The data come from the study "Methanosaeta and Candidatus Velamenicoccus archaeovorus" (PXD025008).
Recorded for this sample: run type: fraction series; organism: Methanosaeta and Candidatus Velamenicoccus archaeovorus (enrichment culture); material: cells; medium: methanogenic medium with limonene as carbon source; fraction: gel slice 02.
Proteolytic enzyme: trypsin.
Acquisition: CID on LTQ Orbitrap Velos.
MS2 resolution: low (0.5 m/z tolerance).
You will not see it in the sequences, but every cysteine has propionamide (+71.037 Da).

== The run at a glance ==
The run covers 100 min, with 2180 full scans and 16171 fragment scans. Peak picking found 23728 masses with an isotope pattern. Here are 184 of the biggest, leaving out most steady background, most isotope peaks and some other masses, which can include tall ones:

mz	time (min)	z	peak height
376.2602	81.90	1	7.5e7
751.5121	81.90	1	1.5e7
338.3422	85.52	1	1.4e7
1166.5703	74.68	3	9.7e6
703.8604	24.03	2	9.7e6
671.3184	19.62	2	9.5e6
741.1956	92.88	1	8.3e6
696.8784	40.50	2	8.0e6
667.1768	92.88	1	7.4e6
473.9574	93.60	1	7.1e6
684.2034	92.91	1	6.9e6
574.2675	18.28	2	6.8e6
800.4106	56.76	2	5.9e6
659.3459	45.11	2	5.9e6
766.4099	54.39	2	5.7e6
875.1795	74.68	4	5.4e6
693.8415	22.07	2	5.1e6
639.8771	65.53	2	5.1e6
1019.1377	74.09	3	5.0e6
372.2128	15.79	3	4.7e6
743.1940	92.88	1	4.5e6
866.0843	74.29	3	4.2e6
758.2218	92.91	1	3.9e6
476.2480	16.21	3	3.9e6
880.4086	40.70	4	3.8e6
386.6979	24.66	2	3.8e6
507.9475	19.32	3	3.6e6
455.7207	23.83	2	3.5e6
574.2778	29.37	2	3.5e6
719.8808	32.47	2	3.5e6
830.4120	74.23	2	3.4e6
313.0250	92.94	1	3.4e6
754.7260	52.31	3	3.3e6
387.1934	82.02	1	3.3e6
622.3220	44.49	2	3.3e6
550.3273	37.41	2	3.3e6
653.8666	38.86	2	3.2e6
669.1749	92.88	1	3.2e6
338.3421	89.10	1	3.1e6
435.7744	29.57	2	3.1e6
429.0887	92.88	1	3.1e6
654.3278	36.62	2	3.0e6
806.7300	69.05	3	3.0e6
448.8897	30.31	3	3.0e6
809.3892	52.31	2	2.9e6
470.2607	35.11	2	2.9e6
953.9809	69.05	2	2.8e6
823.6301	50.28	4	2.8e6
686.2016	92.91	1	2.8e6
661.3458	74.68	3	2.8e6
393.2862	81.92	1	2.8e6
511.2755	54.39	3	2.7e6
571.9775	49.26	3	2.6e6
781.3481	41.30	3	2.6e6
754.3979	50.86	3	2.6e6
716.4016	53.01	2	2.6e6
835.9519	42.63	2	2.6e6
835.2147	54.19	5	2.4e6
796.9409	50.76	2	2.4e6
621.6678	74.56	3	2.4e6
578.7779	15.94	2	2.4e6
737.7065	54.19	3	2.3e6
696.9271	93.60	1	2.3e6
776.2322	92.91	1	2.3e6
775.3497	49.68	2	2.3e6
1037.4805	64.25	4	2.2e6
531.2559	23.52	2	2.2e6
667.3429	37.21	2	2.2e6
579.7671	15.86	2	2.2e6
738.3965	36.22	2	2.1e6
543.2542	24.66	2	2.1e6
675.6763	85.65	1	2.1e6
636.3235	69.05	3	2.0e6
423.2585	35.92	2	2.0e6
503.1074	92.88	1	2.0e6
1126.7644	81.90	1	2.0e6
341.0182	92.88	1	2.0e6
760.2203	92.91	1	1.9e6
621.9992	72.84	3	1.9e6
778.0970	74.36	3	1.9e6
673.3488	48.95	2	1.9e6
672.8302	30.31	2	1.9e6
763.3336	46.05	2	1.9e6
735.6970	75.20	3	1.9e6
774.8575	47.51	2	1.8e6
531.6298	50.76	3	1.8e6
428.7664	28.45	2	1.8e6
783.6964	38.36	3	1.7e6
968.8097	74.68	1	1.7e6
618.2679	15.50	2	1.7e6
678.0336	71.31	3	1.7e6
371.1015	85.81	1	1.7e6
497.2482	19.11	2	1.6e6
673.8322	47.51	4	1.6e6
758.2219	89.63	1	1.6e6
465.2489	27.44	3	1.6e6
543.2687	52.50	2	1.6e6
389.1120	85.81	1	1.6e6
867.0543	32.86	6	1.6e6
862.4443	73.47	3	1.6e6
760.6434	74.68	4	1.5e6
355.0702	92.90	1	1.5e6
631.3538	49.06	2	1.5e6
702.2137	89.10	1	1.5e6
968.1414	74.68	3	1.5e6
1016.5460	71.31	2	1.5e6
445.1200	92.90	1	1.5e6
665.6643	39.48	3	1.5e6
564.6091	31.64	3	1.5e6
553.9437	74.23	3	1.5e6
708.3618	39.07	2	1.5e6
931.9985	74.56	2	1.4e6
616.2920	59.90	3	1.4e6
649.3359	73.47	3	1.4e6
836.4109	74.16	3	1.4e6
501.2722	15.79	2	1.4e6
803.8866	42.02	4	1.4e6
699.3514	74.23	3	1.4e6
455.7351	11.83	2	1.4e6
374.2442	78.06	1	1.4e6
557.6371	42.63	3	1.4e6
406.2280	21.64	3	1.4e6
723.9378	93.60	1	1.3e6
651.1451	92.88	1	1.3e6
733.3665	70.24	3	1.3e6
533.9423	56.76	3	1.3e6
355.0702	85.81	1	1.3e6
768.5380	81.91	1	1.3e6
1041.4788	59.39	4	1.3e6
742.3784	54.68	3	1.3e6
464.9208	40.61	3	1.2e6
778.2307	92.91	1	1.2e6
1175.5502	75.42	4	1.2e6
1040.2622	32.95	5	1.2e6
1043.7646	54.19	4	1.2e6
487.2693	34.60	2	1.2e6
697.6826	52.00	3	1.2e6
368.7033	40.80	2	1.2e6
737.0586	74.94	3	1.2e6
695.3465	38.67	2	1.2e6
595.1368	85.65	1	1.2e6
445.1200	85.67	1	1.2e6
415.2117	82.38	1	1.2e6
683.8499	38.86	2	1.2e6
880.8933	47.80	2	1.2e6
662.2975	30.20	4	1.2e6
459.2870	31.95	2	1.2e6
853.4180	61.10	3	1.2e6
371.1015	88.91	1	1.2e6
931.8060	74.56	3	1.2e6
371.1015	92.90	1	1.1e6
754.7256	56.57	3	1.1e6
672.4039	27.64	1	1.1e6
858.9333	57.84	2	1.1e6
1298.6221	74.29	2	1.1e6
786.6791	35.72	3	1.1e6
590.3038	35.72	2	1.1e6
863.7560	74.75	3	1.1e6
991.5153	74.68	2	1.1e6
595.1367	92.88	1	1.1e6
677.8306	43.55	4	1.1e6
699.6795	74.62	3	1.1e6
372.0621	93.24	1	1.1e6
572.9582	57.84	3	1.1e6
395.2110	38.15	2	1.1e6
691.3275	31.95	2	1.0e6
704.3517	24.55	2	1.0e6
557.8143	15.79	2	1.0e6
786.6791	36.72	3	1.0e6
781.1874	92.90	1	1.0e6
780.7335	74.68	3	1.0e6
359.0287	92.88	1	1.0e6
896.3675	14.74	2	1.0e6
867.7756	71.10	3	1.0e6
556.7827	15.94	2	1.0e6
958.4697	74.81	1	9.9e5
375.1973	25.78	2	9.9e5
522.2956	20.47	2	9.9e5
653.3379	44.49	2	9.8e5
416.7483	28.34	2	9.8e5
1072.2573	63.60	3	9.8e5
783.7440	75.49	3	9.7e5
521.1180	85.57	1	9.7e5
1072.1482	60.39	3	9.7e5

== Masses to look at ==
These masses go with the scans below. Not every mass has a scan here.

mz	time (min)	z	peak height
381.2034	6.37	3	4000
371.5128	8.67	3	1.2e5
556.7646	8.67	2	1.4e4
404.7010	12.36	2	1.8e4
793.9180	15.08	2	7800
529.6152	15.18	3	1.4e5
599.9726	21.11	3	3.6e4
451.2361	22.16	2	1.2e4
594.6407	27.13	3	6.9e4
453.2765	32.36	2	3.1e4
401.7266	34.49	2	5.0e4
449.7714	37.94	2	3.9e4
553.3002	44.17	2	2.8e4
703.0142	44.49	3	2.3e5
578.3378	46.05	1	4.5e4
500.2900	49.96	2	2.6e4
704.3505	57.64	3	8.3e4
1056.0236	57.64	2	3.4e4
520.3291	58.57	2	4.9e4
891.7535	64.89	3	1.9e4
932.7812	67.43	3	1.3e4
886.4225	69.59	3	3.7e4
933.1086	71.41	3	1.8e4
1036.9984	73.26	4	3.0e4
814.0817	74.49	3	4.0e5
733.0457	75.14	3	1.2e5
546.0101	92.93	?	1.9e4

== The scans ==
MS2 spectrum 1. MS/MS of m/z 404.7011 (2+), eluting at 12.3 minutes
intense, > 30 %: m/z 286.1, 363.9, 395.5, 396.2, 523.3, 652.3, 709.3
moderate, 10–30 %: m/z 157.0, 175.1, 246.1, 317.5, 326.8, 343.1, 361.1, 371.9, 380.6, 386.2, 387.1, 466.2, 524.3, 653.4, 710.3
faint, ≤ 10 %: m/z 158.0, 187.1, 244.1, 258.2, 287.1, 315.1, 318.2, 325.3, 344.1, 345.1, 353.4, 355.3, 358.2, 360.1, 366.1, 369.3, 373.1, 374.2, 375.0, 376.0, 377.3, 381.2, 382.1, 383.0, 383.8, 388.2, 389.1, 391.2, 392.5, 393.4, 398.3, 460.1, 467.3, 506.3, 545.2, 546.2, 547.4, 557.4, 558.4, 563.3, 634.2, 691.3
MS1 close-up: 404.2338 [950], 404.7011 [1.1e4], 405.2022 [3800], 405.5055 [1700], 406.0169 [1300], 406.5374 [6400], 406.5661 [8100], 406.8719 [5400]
Peptide call: VGEGGYAR [99%]
Fragment annotation: 175.1 (y1) | 246.1 (y2) | 466.2 (y4) | 523.3 (y5) | 652.3 (y6) | 326.8 (y6^2) | 709.3 (y7) | 157.0 (b2) | 286.1 (b3) | 343.1 (b4) | 563.3 (b6) | 391.2 (y3-18) | 691.3 (y7-18) | 545.2 (b6-18) | 258.2 (a3) | 315.1 (a4) | 395.5 (parent-18^2) | 467.3 (y4 M+1) | 524.3 (y5 M+1) | 653.4 (y6 M+1) | 710.3 (y7 M+1)

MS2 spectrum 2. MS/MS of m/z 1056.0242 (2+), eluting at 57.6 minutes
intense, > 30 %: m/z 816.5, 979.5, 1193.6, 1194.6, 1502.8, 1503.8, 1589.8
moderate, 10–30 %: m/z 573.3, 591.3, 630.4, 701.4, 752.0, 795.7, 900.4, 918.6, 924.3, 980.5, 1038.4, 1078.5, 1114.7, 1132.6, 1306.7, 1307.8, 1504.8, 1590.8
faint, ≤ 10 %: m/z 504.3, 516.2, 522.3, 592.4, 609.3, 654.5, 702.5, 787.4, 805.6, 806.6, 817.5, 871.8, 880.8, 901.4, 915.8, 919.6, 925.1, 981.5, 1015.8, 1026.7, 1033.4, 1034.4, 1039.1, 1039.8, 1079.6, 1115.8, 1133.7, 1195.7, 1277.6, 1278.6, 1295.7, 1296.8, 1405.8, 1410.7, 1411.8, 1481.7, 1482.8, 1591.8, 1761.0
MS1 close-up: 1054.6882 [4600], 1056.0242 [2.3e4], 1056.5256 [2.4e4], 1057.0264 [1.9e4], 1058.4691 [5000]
Peptide call: TYSGLSPVIDVYDANNVQR [99%]
Fragment annotation: 516.2 (y4) | 630.4 (y5) | 701.4 (y6) | 816.5 (y7) | 979.5 (y8) | 1078.5 (y9) | 1193.6 (y10) | 1306.7 (y11) | 1405.8 (y12) | 1502.8 (y13) | 752.0 (y13^2) | 1589.8 (y14) | 795.7 (y14^2) | 924.3 (y17^2) | 522.3 (b5) | 609.3 (b6) | 918.6 (b9) | 1033.4 (b10) | 1132.6 (b11) | 1295.7 (b12) | 1410.7 (b13) | 1481.7 (b14) | 504.3 (b5-18) | 591.3 (b6-18) | 787.4 (b8-18) | 900.4 (b9-18) | 1114.7 (b11-18) | 1277.6 (b12-18) | 592.4 (b6-18 M+1) | 702.5 (y6 M+1) | 817.5 (y7 M+1) | 901.4 (b9-18 M+1) | 919.6 (b9 M+1) | 980.5 (y8 M+1) | 1034.4 (b10 M+1) | 1079.6 (y9 M+1) | 1115.8 (b11-18 M+1) | 1133.7 (b11 M+1) | 1194.6 (y10 M+1) | 1278.6 (b12-18 M+1) | 1296.8 (b12 M+1) | 1307.8 (y11 M+1) | 1411.8 (b13 M+1) | 1482.8 (b14 M+1) | 1503.8 (y13 M+1) | 1590.8 (y14 M+1)

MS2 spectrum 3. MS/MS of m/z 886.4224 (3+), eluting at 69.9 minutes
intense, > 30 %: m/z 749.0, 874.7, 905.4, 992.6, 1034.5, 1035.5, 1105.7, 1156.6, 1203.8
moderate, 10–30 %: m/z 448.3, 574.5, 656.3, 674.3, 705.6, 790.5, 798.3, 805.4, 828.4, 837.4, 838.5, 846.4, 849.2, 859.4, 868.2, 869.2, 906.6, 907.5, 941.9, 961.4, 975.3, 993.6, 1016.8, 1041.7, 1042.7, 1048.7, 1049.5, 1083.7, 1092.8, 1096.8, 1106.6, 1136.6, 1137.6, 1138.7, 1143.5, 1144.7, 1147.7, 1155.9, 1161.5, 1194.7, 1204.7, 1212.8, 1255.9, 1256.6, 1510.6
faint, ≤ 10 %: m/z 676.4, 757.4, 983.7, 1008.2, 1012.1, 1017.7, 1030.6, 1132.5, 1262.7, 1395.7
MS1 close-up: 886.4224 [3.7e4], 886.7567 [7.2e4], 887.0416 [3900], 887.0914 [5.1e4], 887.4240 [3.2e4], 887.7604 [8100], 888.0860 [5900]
Peptide call: MTIQTVTADSITMDIEDNDITLSK with an M+2 precursor [45%]; or MTIQTVTADSITMDIEDN(deam)DITLSK with an M+1 precursor [40%]
The 1 Da shift has two readings: isotope or deamidation.
Fragment annotation, taking the likeliest candidate: 448.3 (y4) | 676.4 (y6) | 790.5 (y7) | 905.4 (y8) | 1034.5 (y9) | 1147.7 (y10) | 574.5 (y10^2) | 674.3 (b6) | 846.4 (b8) | 961.4 (b9) | 1161.5 (b11) | 757.4 (b7-18) | 828.4 (b8-18) | 1143.5 (b11-18) | 906.6 (y8 M+1) | 1035.5 (y9 M+1) | 1144.7 (b11-18 M+1)

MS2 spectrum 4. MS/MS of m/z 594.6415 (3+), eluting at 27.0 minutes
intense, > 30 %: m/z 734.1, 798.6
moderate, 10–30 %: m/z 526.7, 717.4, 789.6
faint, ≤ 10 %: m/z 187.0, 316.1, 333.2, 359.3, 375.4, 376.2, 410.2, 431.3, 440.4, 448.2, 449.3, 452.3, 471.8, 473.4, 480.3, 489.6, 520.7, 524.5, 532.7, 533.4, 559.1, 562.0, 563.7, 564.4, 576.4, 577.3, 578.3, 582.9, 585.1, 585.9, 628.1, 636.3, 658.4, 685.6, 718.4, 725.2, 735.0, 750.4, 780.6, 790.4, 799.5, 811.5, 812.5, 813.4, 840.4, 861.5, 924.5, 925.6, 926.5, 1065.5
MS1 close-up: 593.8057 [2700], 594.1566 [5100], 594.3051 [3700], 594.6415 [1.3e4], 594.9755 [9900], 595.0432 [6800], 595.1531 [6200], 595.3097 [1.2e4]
Peptide call: SVEPDKPSPQPMGTAIK [99%]
Fragment annotation: 717.4 (y7) | 359.3 (y7^2) | 471.8 (y9^2) | 563.7 (y11^2) | 734.1 (y14^2) | 798.6 (y15^2) | 187.0 (b2) | 316.1 (b3) | 840.4 (b8) | 533.4 (b10^2) | 925.6 (y9-17) | 789.6 (y15-18^2) | 526.7 (y15-18^3) | 718.4 (y7 M+1)

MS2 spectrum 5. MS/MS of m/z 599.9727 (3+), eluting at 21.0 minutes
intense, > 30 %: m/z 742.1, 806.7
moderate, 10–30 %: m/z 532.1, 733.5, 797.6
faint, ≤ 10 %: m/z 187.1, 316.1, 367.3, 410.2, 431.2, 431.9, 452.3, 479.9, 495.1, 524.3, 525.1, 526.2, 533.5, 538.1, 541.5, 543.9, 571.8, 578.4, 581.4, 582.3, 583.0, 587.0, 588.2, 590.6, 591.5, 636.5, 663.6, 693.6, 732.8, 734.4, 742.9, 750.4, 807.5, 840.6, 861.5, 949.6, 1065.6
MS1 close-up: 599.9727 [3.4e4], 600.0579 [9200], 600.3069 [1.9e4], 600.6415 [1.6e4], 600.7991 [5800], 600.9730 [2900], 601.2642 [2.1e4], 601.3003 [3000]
Against scan 4, the neutral mass is about 15.99 Da heavier. The peaks in common include that scan's b2, b3 and b10^2. Moved by the same mass, divided by the ion's charge: that scan's y7 to 733.5, y7^2 to 367.3, y9^2 to 479.9, y11^2 to 571.8, y14^2 to 742.1.
Peptide call: SVEPDKPSPQPM(ox)GTAIK [99%]
Fragment annotation: 733.5 (y7) | 367.3 (y7^2) | 861.5 (y8) | 431.2 (y8^2) | 479.9 (y9^2) | 571.8 (y11^2) | 742.1 (y14^2) | 495.1 (y14^3) | 806.7 (y15^2) | 538.1 (y15^3) | 187.1 (b2) | 316.1 (b3) | 1065.6 (b10) | 533.5 (b10^2) | 797.6 (y15-18^2) | 532.1 (y15-18^3)

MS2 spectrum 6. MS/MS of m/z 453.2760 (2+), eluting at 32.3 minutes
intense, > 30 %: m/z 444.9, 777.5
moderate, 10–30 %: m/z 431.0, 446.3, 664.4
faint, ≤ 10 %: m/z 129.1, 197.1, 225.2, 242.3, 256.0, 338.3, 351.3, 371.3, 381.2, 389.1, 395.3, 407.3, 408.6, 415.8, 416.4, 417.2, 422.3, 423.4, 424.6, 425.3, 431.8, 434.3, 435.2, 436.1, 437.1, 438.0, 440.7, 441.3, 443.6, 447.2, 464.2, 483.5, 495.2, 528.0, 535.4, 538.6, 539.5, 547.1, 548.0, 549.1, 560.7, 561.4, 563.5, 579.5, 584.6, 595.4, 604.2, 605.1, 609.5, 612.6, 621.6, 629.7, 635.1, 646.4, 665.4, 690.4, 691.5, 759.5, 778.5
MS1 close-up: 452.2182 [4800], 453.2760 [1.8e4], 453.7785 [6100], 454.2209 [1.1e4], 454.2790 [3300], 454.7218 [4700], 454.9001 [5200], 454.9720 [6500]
Peptide call: KLEIAGFK [99%]
Fragment annotation: 351.3 (y3) | 422.3 (y4) | 535.4 (y5) | 664.4 (y6) | 777.5 (y7) | 665.4 (y6 M+1) | 778.5 (y7 M+1)

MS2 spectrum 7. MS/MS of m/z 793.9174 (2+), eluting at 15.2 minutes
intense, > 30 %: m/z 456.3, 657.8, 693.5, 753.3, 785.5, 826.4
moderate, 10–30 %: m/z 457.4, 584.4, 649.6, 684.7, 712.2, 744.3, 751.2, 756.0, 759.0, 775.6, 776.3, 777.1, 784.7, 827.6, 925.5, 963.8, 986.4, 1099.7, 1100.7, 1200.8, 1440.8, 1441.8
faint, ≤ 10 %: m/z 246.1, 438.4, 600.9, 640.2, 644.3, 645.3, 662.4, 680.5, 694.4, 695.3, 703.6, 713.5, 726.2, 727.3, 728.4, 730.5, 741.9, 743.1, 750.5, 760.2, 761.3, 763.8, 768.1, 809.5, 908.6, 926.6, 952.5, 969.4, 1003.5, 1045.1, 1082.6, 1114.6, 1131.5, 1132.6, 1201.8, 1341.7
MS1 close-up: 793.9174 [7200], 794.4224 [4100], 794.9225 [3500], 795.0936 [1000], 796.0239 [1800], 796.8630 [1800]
Peptide call: SNANTCVNQKPIVK [99%]
Fragment annotation: 246.1 (y2) | 456.3 (y4) | 584.4 (y5) | 826.4 (y7) | 925.5 (y8) | 1099.7 (y9) | 1200.8 (y10) | 600.9 (y10^2) | 657.8 (y11^2) | 693.5 (y12^2) | 750.5 (y13^2) | 662.4 (b6) | 761.3 (b7) | 1003.5 (b9) | 1131.5 (b10) | 1341.7 (b12) | 1440.8 (b13) | 438.4 (y4-18) | 809.5 (y7-17) | 908.6 (y8-17) | 1082.6 (y9-17) | 644.3 (b6-18) | 744.3 (b7-17) | 986.4 (b9-17) | 1114.6 (b10-17) | 784.7 (parent-18^2) | 457.4 (y4 M+1) | 827.6 (y7 M+1) | 926.6 (y8 M+1) | 1100.7 (y9 M+1) | 1132.6 (b10 M+1) | 1201.8 (y10 M+1) | 1441.8 (b13 M+1)

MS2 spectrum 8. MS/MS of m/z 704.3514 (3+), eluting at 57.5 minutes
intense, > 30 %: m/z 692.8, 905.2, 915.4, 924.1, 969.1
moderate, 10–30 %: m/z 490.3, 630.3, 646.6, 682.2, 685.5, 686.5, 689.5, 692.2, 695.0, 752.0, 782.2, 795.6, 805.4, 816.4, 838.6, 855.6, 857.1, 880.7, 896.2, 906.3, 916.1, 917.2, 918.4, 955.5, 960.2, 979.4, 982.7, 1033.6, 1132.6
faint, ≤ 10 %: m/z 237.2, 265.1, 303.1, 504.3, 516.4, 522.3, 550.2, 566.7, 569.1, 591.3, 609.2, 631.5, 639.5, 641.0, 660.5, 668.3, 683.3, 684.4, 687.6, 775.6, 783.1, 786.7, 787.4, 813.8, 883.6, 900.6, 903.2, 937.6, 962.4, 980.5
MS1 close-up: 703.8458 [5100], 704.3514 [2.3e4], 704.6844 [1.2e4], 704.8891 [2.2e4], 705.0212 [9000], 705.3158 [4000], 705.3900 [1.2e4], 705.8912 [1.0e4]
The same neutral mass as scan 2, at another charge and at about the same time. The peaks in common include scan 2's b11, y4, y5, y7, y8, y13^2, y14^2 and y17^2.
Peptide call: TYSGLSPVIDVYDANNVQR [99%]
Fragment annotation: 303.1 (y2) | 516.4 (y4) | 630.3 (y5) | 816.4 (y7) | 979.4 (y8) | 490.3 (y8^2) | 752.0 (y13^2) | 795.6 (y14^2) | 880.7 (y16^2) | 924.1 (y17^2) | 265.1 (b2) | 522.3 (b5) | 609.2 (b6) | 805.4 (b8) | 1033.6 (b10) | 1132.6 (b11) | 566.7 (b11^2) | 855.6 (b16^2) | 905.2 (b17^2) | 969.1 (b18^2) | 962.4 (y8-17) | 504.3 (b5-18) | 591.3 (b6-18) | 787.4 (b8-18) | 639.5 (b12-18^2) | 896.2 (b17-18^2) | 237.2 (a2) | 631.5 (y5 M+1) | 980.5 (y8 M+1)

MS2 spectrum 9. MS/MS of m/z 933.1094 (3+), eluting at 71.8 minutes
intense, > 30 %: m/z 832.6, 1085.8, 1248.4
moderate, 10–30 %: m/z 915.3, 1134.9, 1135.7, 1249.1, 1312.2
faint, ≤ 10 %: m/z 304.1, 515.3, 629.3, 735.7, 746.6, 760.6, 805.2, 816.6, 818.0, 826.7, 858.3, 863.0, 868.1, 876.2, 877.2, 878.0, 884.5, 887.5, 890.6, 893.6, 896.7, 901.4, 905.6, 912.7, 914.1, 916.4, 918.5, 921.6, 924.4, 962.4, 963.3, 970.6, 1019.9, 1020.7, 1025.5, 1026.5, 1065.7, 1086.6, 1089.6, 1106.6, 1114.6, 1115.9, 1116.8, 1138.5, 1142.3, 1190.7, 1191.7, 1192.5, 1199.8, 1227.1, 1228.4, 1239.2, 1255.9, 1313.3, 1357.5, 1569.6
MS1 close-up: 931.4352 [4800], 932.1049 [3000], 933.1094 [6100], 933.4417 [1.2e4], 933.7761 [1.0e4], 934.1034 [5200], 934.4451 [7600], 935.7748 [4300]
Peptide call: NPGN(deam)GDAAFYGEYLVNAQGEDVVAGIR [75%]; or N(deam)PGNGDAAFYGEYLVNAQGEDVVAGIR [10%]; or something else [15%]
The site of the modification is ambiguous.
Fragment annotation, taking the likeliest candidate: 515.3 (y5) | 915.3 (y9) | 1114.6 (y11) | 1085.8 (y20^2) | 1357.5 (b13) | 1569.6 (b15) | 878.0 (b17^2) | 970.6 (b19^2) | 1191.7 (b23^2) | 1227.1 (b24^2) | 1312.2 (b26^2) | 1025.5 (y10-18) | 916.4 (y9 M+1)

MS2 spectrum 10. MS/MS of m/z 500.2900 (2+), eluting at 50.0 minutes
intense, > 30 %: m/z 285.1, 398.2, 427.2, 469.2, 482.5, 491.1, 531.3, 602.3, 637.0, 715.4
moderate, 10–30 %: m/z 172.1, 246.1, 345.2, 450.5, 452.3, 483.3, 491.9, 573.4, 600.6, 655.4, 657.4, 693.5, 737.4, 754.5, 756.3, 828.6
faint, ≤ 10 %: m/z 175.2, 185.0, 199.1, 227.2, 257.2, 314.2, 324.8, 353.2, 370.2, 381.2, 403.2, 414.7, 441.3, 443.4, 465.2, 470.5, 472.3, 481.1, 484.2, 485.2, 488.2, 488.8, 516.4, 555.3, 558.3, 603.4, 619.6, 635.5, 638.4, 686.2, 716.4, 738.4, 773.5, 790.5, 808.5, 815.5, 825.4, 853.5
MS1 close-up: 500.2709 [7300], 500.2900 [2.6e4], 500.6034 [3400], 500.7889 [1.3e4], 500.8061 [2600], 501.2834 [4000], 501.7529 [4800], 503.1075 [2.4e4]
Peptide call: GNIIAWVAR [99%]
Fragment annotation: 175.2 (y1) | 246.1 (y2) | 345.2 (y3) | 531.3 (y4) | 602.3 (y5) | 715.4 (y6) | 828.6 (y7) | 414.7 (y7^2) | 172.1 (b2) | 285.1 (b3) | 398.2 (b4) | 469.2 (b5) | 655.4 (b6) | 754.5 (b7) | 825.4 (b8) | 381.2 (b4-17) | 452.3 (b5-17) | 737.4 (b7-17) | 808.5 (b8-17) | 257.2 (a3) | 370.2 (a4) | 441.3 (a5) | 491.1 (parent-18^2) | 603.4 (y5 M+1) | 716.4 (y6 M+1) | 738.4 (b7-17 M+1)

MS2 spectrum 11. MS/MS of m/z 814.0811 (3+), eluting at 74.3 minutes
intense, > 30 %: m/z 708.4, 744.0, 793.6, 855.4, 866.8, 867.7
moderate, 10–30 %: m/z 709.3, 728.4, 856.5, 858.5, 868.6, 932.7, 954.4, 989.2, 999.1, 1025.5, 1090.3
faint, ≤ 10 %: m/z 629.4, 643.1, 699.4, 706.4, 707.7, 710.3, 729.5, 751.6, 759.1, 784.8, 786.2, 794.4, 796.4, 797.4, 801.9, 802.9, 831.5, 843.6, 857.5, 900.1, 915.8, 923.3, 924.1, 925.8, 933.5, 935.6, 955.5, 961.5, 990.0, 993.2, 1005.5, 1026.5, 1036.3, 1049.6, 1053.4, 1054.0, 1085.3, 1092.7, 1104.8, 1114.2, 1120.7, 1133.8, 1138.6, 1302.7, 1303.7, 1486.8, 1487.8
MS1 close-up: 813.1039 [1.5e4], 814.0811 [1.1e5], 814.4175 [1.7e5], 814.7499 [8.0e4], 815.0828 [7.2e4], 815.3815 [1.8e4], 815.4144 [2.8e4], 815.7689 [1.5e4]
Peptide call: VTAPLFVEGETSAIAVFPSSDFR [99%]
Fragment annotation: 855.4 (y7) | 954.4 (y8) | 1025.5 (y9) | 1138.6 (y10) | 629.4 (b6) | 728.4 (b7) | 1302.7 (b13) | 1486.8 (b15) | 744.0 (b15^2) | 793.6 (b16^2) | 866.8 (b17^2) | 708.4 (y6 or b14^2) | 729.5 (b7 M+1) | 856.5 (y7 M+1) | 955.5 (y8 M+1) | 1026.5 (y9 M+1) | 1303.7 (b13 M+1) | 1487.8 (b15 M+1)

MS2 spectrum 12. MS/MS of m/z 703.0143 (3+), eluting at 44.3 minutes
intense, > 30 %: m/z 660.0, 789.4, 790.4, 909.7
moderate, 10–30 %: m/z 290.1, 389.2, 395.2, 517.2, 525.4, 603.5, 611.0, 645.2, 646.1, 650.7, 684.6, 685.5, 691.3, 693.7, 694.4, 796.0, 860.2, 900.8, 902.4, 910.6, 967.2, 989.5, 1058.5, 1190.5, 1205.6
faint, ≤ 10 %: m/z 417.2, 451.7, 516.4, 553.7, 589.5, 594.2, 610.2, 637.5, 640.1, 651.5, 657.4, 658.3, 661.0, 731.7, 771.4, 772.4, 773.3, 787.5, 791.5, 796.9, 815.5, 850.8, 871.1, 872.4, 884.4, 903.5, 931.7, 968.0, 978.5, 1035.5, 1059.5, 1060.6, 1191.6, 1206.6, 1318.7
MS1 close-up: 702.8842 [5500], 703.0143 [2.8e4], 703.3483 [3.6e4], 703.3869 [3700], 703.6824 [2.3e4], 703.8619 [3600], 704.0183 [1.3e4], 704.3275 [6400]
Peptide call: VKIEDAGDTEFLSGQQVDR [99%]
Fragment annotation: 290.1 (y2) | 389.2 (y3) | 517.2 (y4) | 645.2 (y5) | 789.4 (y7) | 395.2 (y7^2) | 902.4 (y8) | 451.7 (y8^2) | 525.4 (y9^2) | 1058.5 (b10) | 1205.6 (b11) | 603.5 (b11^2) | 1318.7 (b12) | 660.0 (b12^2) | 796.0 (b15^2) | 860.2 (b16^2) | 909.7 (b17^2) | 967.2 (b18^2) | 771.4 (y7-18) | 772.4 (y7-17) | 516.4 (y9-18^2) | 594.2 (b11-18^2) | 650.7 (b12-18^2) | 694.4 (b13-18^2) | 773.3 (y7-17 M+1) | 790.4 (y7 M+1) | 903.5 (y8 M+1) | 1059.5 (b10 M+1) | 1206.6 (b11 M+1)

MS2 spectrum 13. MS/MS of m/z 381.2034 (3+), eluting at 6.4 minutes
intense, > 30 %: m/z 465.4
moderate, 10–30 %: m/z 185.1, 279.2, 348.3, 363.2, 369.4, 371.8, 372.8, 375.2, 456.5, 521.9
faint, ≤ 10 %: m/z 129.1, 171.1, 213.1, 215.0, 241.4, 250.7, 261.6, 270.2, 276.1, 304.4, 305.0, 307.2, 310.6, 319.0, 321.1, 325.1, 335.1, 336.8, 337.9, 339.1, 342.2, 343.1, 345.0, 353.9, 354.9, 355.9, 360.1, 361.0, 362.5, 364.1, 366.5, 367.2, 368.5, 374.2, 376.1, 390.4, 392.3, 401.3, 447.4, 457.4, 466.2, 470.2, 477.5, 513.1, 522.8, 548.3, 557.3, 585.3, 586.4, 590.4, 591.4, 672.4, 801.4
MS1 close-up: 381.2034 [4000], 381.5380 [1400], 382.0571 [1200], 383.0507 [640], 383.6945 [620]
Peptide call: VLKEN(deam)GHSTR [99%]
Fragment annotation: 363.2 (y3) | 557.3 (y5) | 279.2 (y5^2) | 672.4 (y6) | 336.8 (y6^2) | 801.4 (y7) | 401.3 (y7^2) | 465.4 (y8^2) | 521.9 (y9^2) | 348.3 (y9^3) | 213.1 (b2) | 470.2 (b4) | 585.3 (b5) | 390.4 (b7^2) | 392.3 (y7-18^2) | 456.5 (y8-18^2) | 185.1 (a2) | 375.2 (parent-18^3) | 364.1 (y3 M+1) | 586.4 (b5 M+1)

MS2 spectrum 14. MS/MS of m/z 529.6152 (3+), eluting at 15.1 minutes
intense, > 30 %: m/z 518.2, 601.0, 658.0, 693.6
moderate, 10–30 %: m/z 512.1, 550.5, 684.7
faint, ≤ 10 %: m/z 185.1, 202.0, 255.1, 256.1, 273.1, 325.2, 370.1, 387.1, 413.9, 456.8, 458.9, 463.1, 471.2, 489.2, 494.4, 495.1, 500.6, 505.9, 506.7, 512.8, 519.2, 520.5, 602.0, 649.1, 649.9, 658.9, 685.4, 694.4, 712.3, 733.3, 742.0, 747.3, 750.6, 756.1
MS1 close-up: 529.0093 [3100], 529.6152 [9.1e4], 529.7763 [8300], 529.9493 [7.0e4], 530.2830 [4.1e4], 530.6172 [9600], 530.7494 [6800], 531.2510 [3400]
The same neutral mass as scan 7, at another charge and at about the same time. Shared peaks include that scan's y10^2, y11^2, y12^2 and y13^2.
Peptide call: SNANTCVNQKPIVK [99%]
Fragment annotation: 413.9 (y7^2) | 550.5 (y9^2) | 601.0 (y10^2) | 658.0 (y11^2) | 693.6 (y12^2) | 750.6 (y13^2) | 202.0 (b2) | 273.1 (b3) | 370.1 (b4-17) | 471.2 (b5-17) | 684.7 (y12-18^2 or y12-17^2)

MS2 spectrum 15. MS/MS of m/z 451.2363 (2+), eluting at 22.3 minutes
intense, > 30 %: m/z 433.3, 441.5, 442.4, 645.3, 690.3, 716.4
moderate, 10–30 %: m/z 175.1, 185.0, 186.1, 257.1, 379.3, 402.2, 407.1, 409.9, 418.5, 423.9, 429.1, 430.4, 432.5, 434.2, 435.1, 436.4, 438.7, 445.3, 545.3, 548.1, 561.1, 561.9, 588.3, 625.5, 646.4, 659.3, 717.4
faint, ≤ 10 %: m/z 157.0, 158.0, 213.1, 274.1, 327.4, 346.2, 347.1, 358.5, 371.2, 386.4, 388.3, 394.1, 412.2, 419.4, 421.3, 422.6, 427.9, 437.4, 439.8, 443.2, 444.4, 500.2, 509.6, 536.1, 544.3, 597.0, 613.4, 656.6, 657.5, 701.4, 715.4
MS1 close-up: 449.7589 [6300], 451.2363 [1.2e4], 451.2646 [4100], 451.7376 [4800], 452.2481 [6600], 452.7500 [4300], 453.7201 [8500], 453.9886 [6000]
Peptide call: NAAGWQVR [99%]
Fragment annotation: 175.1 (y1) | 274.1 (y2) | 402.2 (y3) | 588.3 (y4) | 645.3 (y5) | 716.4 (y6) | 186.1 (b2) | 257.1 (b3) | 500.2 (b5) | 442.4 (parent-18^2) | 646.4 (y5 M+1) | 717.4 (y6 M+1)

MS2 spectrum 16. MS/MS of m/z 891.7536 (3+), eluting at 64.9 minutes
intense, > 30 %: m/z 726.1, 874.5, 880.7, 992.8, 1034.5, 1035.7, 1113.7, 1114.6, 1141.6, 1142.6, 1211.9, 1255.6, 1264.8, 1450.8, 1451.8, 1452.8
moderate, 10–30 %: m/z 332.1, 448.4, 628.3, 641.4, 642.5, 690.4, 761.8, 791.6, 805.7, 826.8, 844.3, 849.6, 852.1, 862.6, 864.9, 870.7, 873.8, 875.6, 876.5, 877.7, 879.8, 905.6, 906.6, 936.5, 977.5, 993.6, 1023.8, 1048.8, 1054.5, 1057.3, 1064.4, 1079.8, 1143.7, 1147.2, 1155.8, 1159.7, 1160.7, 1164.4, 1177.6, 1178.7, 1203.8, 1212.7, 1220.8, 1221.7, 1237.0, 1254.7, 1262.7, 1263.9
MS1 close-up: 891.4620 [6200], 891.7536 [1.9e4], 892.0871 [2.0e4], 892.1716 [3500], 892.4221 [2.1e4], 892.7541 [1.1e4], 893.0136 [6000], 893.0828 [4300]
Peptide call: M(ox)TIQTVTADSITMDIEDN(deam)DITLSK with an M+1 precursor [80%]; or M(ox)TIQTVTADSITMDIEDNDITLSK with an M+2 precursor [5%]
The 1 Da shift has two readings: isotope or deamidation.
Fragment annotation, taking the likeliest candidate: 448.4 (y4) | 690.4 (b6) | 862.6 (b8) | 977.5 (b9) | 1177.6 (b11) | 1147.2 (y21-18^2) | 1203.8 (y22-18^2) | 1159.7 (b11-18) | 1160.7 (b11-18 M+1) | 1178.7 (b11 M+1)

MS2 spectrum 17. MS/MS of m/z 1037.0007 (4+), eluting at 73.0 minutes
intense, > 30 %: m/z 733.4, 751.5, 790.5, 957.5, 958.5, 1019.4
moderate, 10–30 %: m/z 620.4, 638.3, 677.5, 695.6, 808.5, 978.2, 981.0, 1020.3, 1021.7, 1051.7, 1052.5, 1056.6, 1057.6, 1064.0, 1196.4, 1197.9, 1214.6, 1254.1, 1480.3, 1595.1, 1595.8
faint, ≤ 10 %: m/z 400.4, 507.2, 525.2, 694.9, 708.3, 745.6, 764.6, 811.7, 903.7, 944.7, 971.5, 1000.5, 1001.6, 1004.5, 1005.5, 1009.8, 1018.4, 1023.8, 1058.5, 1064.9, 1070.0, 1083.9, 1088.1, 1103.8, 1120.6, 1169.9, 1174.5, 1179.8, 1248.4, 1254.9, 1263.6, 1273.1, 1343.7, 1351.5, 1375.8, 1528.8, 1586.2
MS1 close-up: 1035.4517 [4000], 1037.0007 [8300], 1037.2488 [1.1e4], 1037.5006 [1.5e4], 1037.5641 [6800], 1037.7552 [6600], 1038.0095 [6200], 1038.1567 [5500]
Peptide call: IQYSTDNGATYPNTIVSNLNNTGTYSWLVPDNPSQTAK [60%]; or something else [40%]
Fragment annotation: 745.6 (y7) | 957.5 (y9) | 1056.6 (y10) | 1169.9 (y11) | 1103.8 (y20^2) | 1254.1 (y23^2) | 708.3 (b6) | 1051.7 (b10) | 1214.6 (b11) | 1595.1 (b29^2) | 958.5 (y9 M+1) | 1057.6 (y10 M+1)

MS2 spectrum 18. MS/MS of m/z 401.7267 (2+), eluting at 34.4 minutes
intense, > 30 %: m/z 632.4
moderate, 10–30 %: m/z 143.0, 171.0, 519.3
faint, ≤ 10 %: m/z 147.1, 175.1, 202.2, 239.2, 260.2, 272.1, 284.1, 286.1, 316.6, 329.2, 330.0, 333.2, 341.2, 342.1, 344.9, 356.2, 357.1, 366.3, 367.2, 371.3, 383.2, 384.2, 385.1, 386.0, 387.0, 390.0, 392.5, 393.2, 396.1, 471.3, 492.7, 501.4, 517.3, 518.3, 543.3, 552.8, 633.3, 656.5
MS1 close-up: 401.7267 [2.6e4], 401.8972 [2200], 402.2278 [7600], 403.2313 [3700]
Peptide call: AVDIWAK [55%]; or something else [45%]
Fragment annotation: 517.3 (y4) | 632.4 (y5) | 316.6 (y5^2) | 366.3 (y6^2) | 171.0 (b2) | 286.1 (b3) | 143.0 (a2) | 518.3 (y4 M+1) | 633.3 (y5 M+1)

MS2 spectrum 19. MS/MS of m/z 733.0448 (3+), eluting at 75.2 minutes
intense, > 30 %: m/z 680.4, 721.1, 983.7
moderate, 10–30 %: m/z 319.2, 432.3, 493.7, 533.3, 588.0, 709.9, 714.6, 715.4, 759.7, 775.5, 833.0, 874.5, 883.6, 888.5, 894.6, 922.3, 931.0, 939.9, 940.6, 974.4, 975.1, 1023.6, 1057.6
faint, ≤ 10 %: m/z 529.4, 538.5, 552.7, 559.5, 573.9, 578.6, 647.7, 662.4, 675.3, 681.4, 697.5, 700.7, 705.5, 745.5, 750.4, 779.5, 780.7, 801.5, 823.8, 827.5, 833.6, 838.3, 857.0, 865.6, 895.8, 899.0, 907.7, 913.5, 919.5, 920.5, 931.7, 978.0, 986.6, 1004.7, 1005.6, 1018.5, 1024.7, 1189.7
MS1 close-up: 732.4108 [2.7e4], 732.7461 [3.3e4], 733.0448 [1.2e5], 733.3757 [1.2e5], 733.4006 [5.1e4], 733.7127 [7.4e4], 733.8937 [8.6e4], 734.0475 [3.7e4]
Peptide call: ELEKPFLM(ox)AVEDVFTISGR [99%]
Fragment annotation: 319.2 (y3) | 432.3 (y4) | 533.3 (y5) | 680.4 (y6) | 779.5 (y7) | 894.6 (y8) | 1023.6 (y9) | 913.5 (y16^2) | 978.0 (y17^2) | 538.5 (b9^2) | 588.0 (b10^2) | 709.9 (b12^2) | 759.7 (b13^2) | 833.0 (b14^2) | 883.6 (b15^2) | 939.9 (b16^2) | 983.7 (b17^2) | 986.6 (b8-18) | 1057.6 (b9-18) | 529.4 (b9-18^2) | 750.4 (b13-18^2) | 874.5 (b15-18^2) | 931.0 (b16-18^2) | 681.4 (y6 M+1) | 895.8 (y8 M+1) | 1024.7 (y9 M+1)

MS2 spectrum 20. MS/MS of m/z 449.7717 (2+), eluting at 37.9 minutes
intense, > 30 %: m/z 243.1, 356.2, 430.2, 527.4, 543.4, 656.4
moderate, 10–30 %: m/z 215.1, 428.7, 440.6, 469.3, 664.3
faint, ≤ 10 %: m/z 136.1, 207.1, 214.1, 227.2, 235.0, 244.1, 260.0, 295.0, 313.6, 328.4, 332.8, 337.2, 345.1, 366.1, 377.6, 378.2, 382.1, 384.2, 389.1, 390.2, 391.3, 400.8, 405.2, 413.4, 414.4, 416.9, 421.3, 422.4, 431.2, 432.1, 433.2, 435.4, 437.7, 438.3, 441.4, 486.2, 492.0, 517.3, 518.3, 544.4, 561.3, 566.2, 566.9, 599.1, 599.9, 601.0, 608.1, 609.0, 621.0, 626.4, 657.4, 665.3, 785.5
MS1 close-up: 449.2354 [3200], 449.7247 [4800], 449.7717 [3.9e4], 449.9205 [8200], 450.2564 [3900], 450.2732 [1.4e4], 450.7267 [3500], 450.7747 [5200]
Peptide call: IEILPTGR [99%]
Fragment annotation: 430.2 (y4) | 543.4 (y5) | 656.4 (y6) | 785.5 (y7) | 243.1 (b2) | 356.2 (b3) | 469.3 (b4) | 566.2 (b5) | 214.1 (y2-18) | 215.1 (a2 or y2-17) | 440.6 (parent-18^2) | 431.2 (y4 M+1) | 544.4 (y5 M+1) | 657.4 (y6 M+1)

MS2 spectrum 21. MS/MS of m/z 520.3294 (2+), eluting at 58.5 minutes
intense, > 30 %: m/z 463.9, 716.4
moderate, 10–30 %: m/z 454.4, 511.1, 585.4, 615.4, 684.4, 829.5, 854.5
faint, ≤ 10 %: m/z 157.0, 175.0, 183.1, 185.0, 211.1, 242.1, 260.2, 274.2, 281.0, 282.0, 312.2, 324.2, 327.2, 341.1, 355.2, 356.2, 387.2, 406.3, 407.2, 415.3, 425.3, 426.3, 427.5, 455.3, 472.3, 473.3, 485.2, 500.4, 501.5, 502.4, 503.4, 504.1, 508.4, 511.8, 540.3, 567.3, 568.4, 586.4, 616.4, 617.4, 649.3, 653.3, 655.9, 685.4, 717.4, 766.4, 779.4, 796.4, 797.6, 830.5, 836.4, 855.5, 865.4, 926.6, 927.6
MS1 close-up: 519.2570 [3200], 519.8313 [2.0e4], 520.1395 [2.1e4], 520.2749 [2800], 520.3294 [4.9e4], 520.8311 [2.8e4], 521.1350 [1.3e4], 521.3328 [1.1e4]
Peptide call: LPITDILVR [99%]
Fragment annotation: 274.2 (y2) | 387.2 (y3) | 500.4 (y4) | 615.4 (y5) | 716.4 (y6) | 829.5 (y7) | 415.3 (y7^2) | 926.6 (y8) | 463.9 (y8^2) | 211.1 (b2) | 324.2 (b3) | 425.3 (b4) | 540.3 (b5) | 511.1 (parent-18^2) | 501.5 (y4 M+1) | 616.4 (y5 M+1) | 717.4 (y6 M+1) | 830.5 (y7 M+1) | 927.6 (y8 M+1)

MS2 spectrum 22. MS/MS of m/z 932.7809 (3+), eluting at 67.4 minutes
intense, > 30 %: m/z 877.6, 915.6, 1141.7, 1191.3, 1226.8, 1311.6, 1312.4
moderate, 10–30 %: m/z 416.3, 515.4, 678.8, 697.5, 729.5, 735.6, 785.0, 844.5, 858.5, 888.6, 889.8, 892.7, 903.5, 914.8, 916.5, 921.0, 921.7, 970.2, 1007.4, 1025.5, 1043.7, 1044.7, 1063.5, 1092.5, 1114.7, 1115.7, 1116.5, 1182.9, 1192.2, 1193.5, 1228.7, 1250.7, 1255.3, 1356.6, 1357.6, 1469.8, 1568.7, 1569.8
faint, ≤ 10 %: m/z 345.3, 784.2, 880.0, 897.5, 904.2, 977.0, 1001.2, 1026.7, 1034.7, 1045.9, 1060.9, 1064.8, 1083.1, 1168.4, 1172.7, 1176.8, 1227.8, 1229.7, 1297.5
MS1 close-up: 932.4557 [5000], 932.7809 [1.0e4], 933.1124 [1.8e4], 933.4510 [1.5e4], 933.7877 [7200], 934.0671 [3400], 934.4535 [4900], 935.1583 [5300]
Peptide call: NPGNGDAAFYGEYLVNAQGEDVVAGIR [99%]
Fragment annotation: 345.3 (y3) | 416.3 (y4) | 515.4 (y5) | 729.5 (y7) | 858.5 (y8) | 915.6 (y9) | 1043.7 (y10) | 1114.7 (y11) | 1228.7 (y12) | 977.0 (y18^2) | 697.5 (b8) | 844.5 (b9) | 1007.4 (b10) | 1193.5 (b12) | 1356.6 (b13) | 678.8 (b13^2) | 1469.8 (b14) | 735.6 (b14^2) | 1568.7 (b15) | 785.0 (b15^2) | 877.6 (b17^2) | 970.2 (b19^2) | 1034.7 (b20^2) | 1141.7 (b22^2) | 1191.3 (b23^2) | 1226.8 (b24^2) | 1255.3 (b25^2) | 1311.6 (b26^2) | 897.5 (y9-18) | 1083.1 (b21-18^2) | 1025.5 (b20-18^2 or y10-18) | 916.5 (y9 M+1) | 1044.7 (y10 M+1) | 1115.7 (y11 M+1) | 1229.7 (y12 M+1) | 1357.6 (b13 M+1) | 1569.8 (b15 M+1)

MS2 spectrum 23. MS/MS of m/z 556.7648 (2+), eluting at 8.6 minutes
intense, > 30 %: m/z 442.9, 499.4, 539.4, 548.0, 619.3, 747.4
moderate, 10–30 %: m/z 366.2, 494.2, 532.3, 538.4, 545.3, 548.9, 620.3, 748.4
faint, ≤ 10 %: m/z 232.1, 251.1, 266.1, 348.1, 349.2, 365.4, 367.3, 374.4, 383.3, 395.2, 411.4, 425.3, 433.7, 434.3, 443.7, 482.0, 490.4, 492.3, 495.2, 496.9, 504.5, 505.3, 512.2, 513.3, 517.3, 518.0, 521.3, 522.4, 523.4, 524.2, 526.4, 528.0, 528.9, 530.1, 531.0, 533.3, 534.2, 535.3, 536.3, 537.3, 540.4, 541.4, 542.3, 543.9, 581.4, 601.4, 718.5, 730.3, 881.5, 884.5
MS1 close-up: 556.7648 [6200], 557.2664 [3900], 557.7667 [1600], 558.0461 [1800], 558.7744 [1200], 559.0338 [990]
Peptide call: DIHQSHYGR [99%]
Fragment annotation: 232.1 (y2) | 395.2 (y3) | 532.3 (y4) | 619.3 (y5) | 747.4 (y6) | 884.5 (y7) | 442.9 (y7^2) | 499.4 (y8^2) | 366.2 (b3) | 494.2 (b4) | 881.5 (b7) | 730.3 (y6-17) | 348.1 (b3-18) | 548.0 (parent-18^2) | 367.3 (b3 M+1) | 495.2 (b4 M+1) | 533.3 (y4 M+1) | 620.3 (y5 M+1) | 748.4 (y6 M+1)

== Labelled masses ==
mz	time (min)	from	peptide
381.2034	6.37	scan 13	VLKEN(deam)GHSTR
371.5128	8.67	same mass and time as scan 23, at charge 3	DIHQSHYGR
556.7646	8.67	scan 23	DIHQSHYGR
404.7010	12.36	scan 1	VGEGGYAR
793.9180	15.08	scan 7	SNANTCVNQKPIVK
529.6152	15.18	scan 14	SNANTCVNQKPIVK
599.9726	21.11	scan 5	SVEPDKPSPQPM(ox)GTAIK
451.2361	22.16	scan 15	NAAGWQVR
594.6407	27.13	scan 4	SVEPDKPSPQPMGTAIK
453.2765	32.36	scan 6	KLEIAGFK
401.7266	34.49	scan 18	AVDIWAK (uncertain)
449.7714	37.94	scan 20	IEILPTGR
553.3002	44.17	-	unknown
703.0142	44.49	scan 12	VKIEDAGDTEFLSGQQVDR
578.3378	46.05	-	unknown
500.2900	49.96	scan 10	GNIIAWVAR
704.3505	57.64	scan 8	TYSGLSPVIDVYDANNVQR
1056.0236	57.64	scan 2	TYSGLSPVIDVYDANNVQR
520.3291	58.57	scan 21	LPITDILVR
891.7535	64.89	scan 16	M(ox)TIQTVTADSITMDIEDN(deam)DITLSK with an M+1 precursor (uncertain)
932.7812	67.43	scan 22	NPGNGDAAFYGEYLVNAQGEDVVAGIR
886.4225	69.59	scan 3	MTIQTVTADSITMDIEDNDITLSK with an M+2 precursor (uncertain)
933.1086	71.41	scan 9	NPGN(deam)GDAAFYGEYLVNAQGEDVVAGIR (site uncertain)
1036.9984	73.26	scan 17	IQYSTDNGATYPNTIVSNLNNTGTYSWLVPDNPSQTAK (uncertain)
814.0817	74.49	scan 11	VTAPLFVEGETSAIAVFPSSDFR
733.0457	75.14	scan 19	ELEKPFLM(ox)AVEDVFTISGR
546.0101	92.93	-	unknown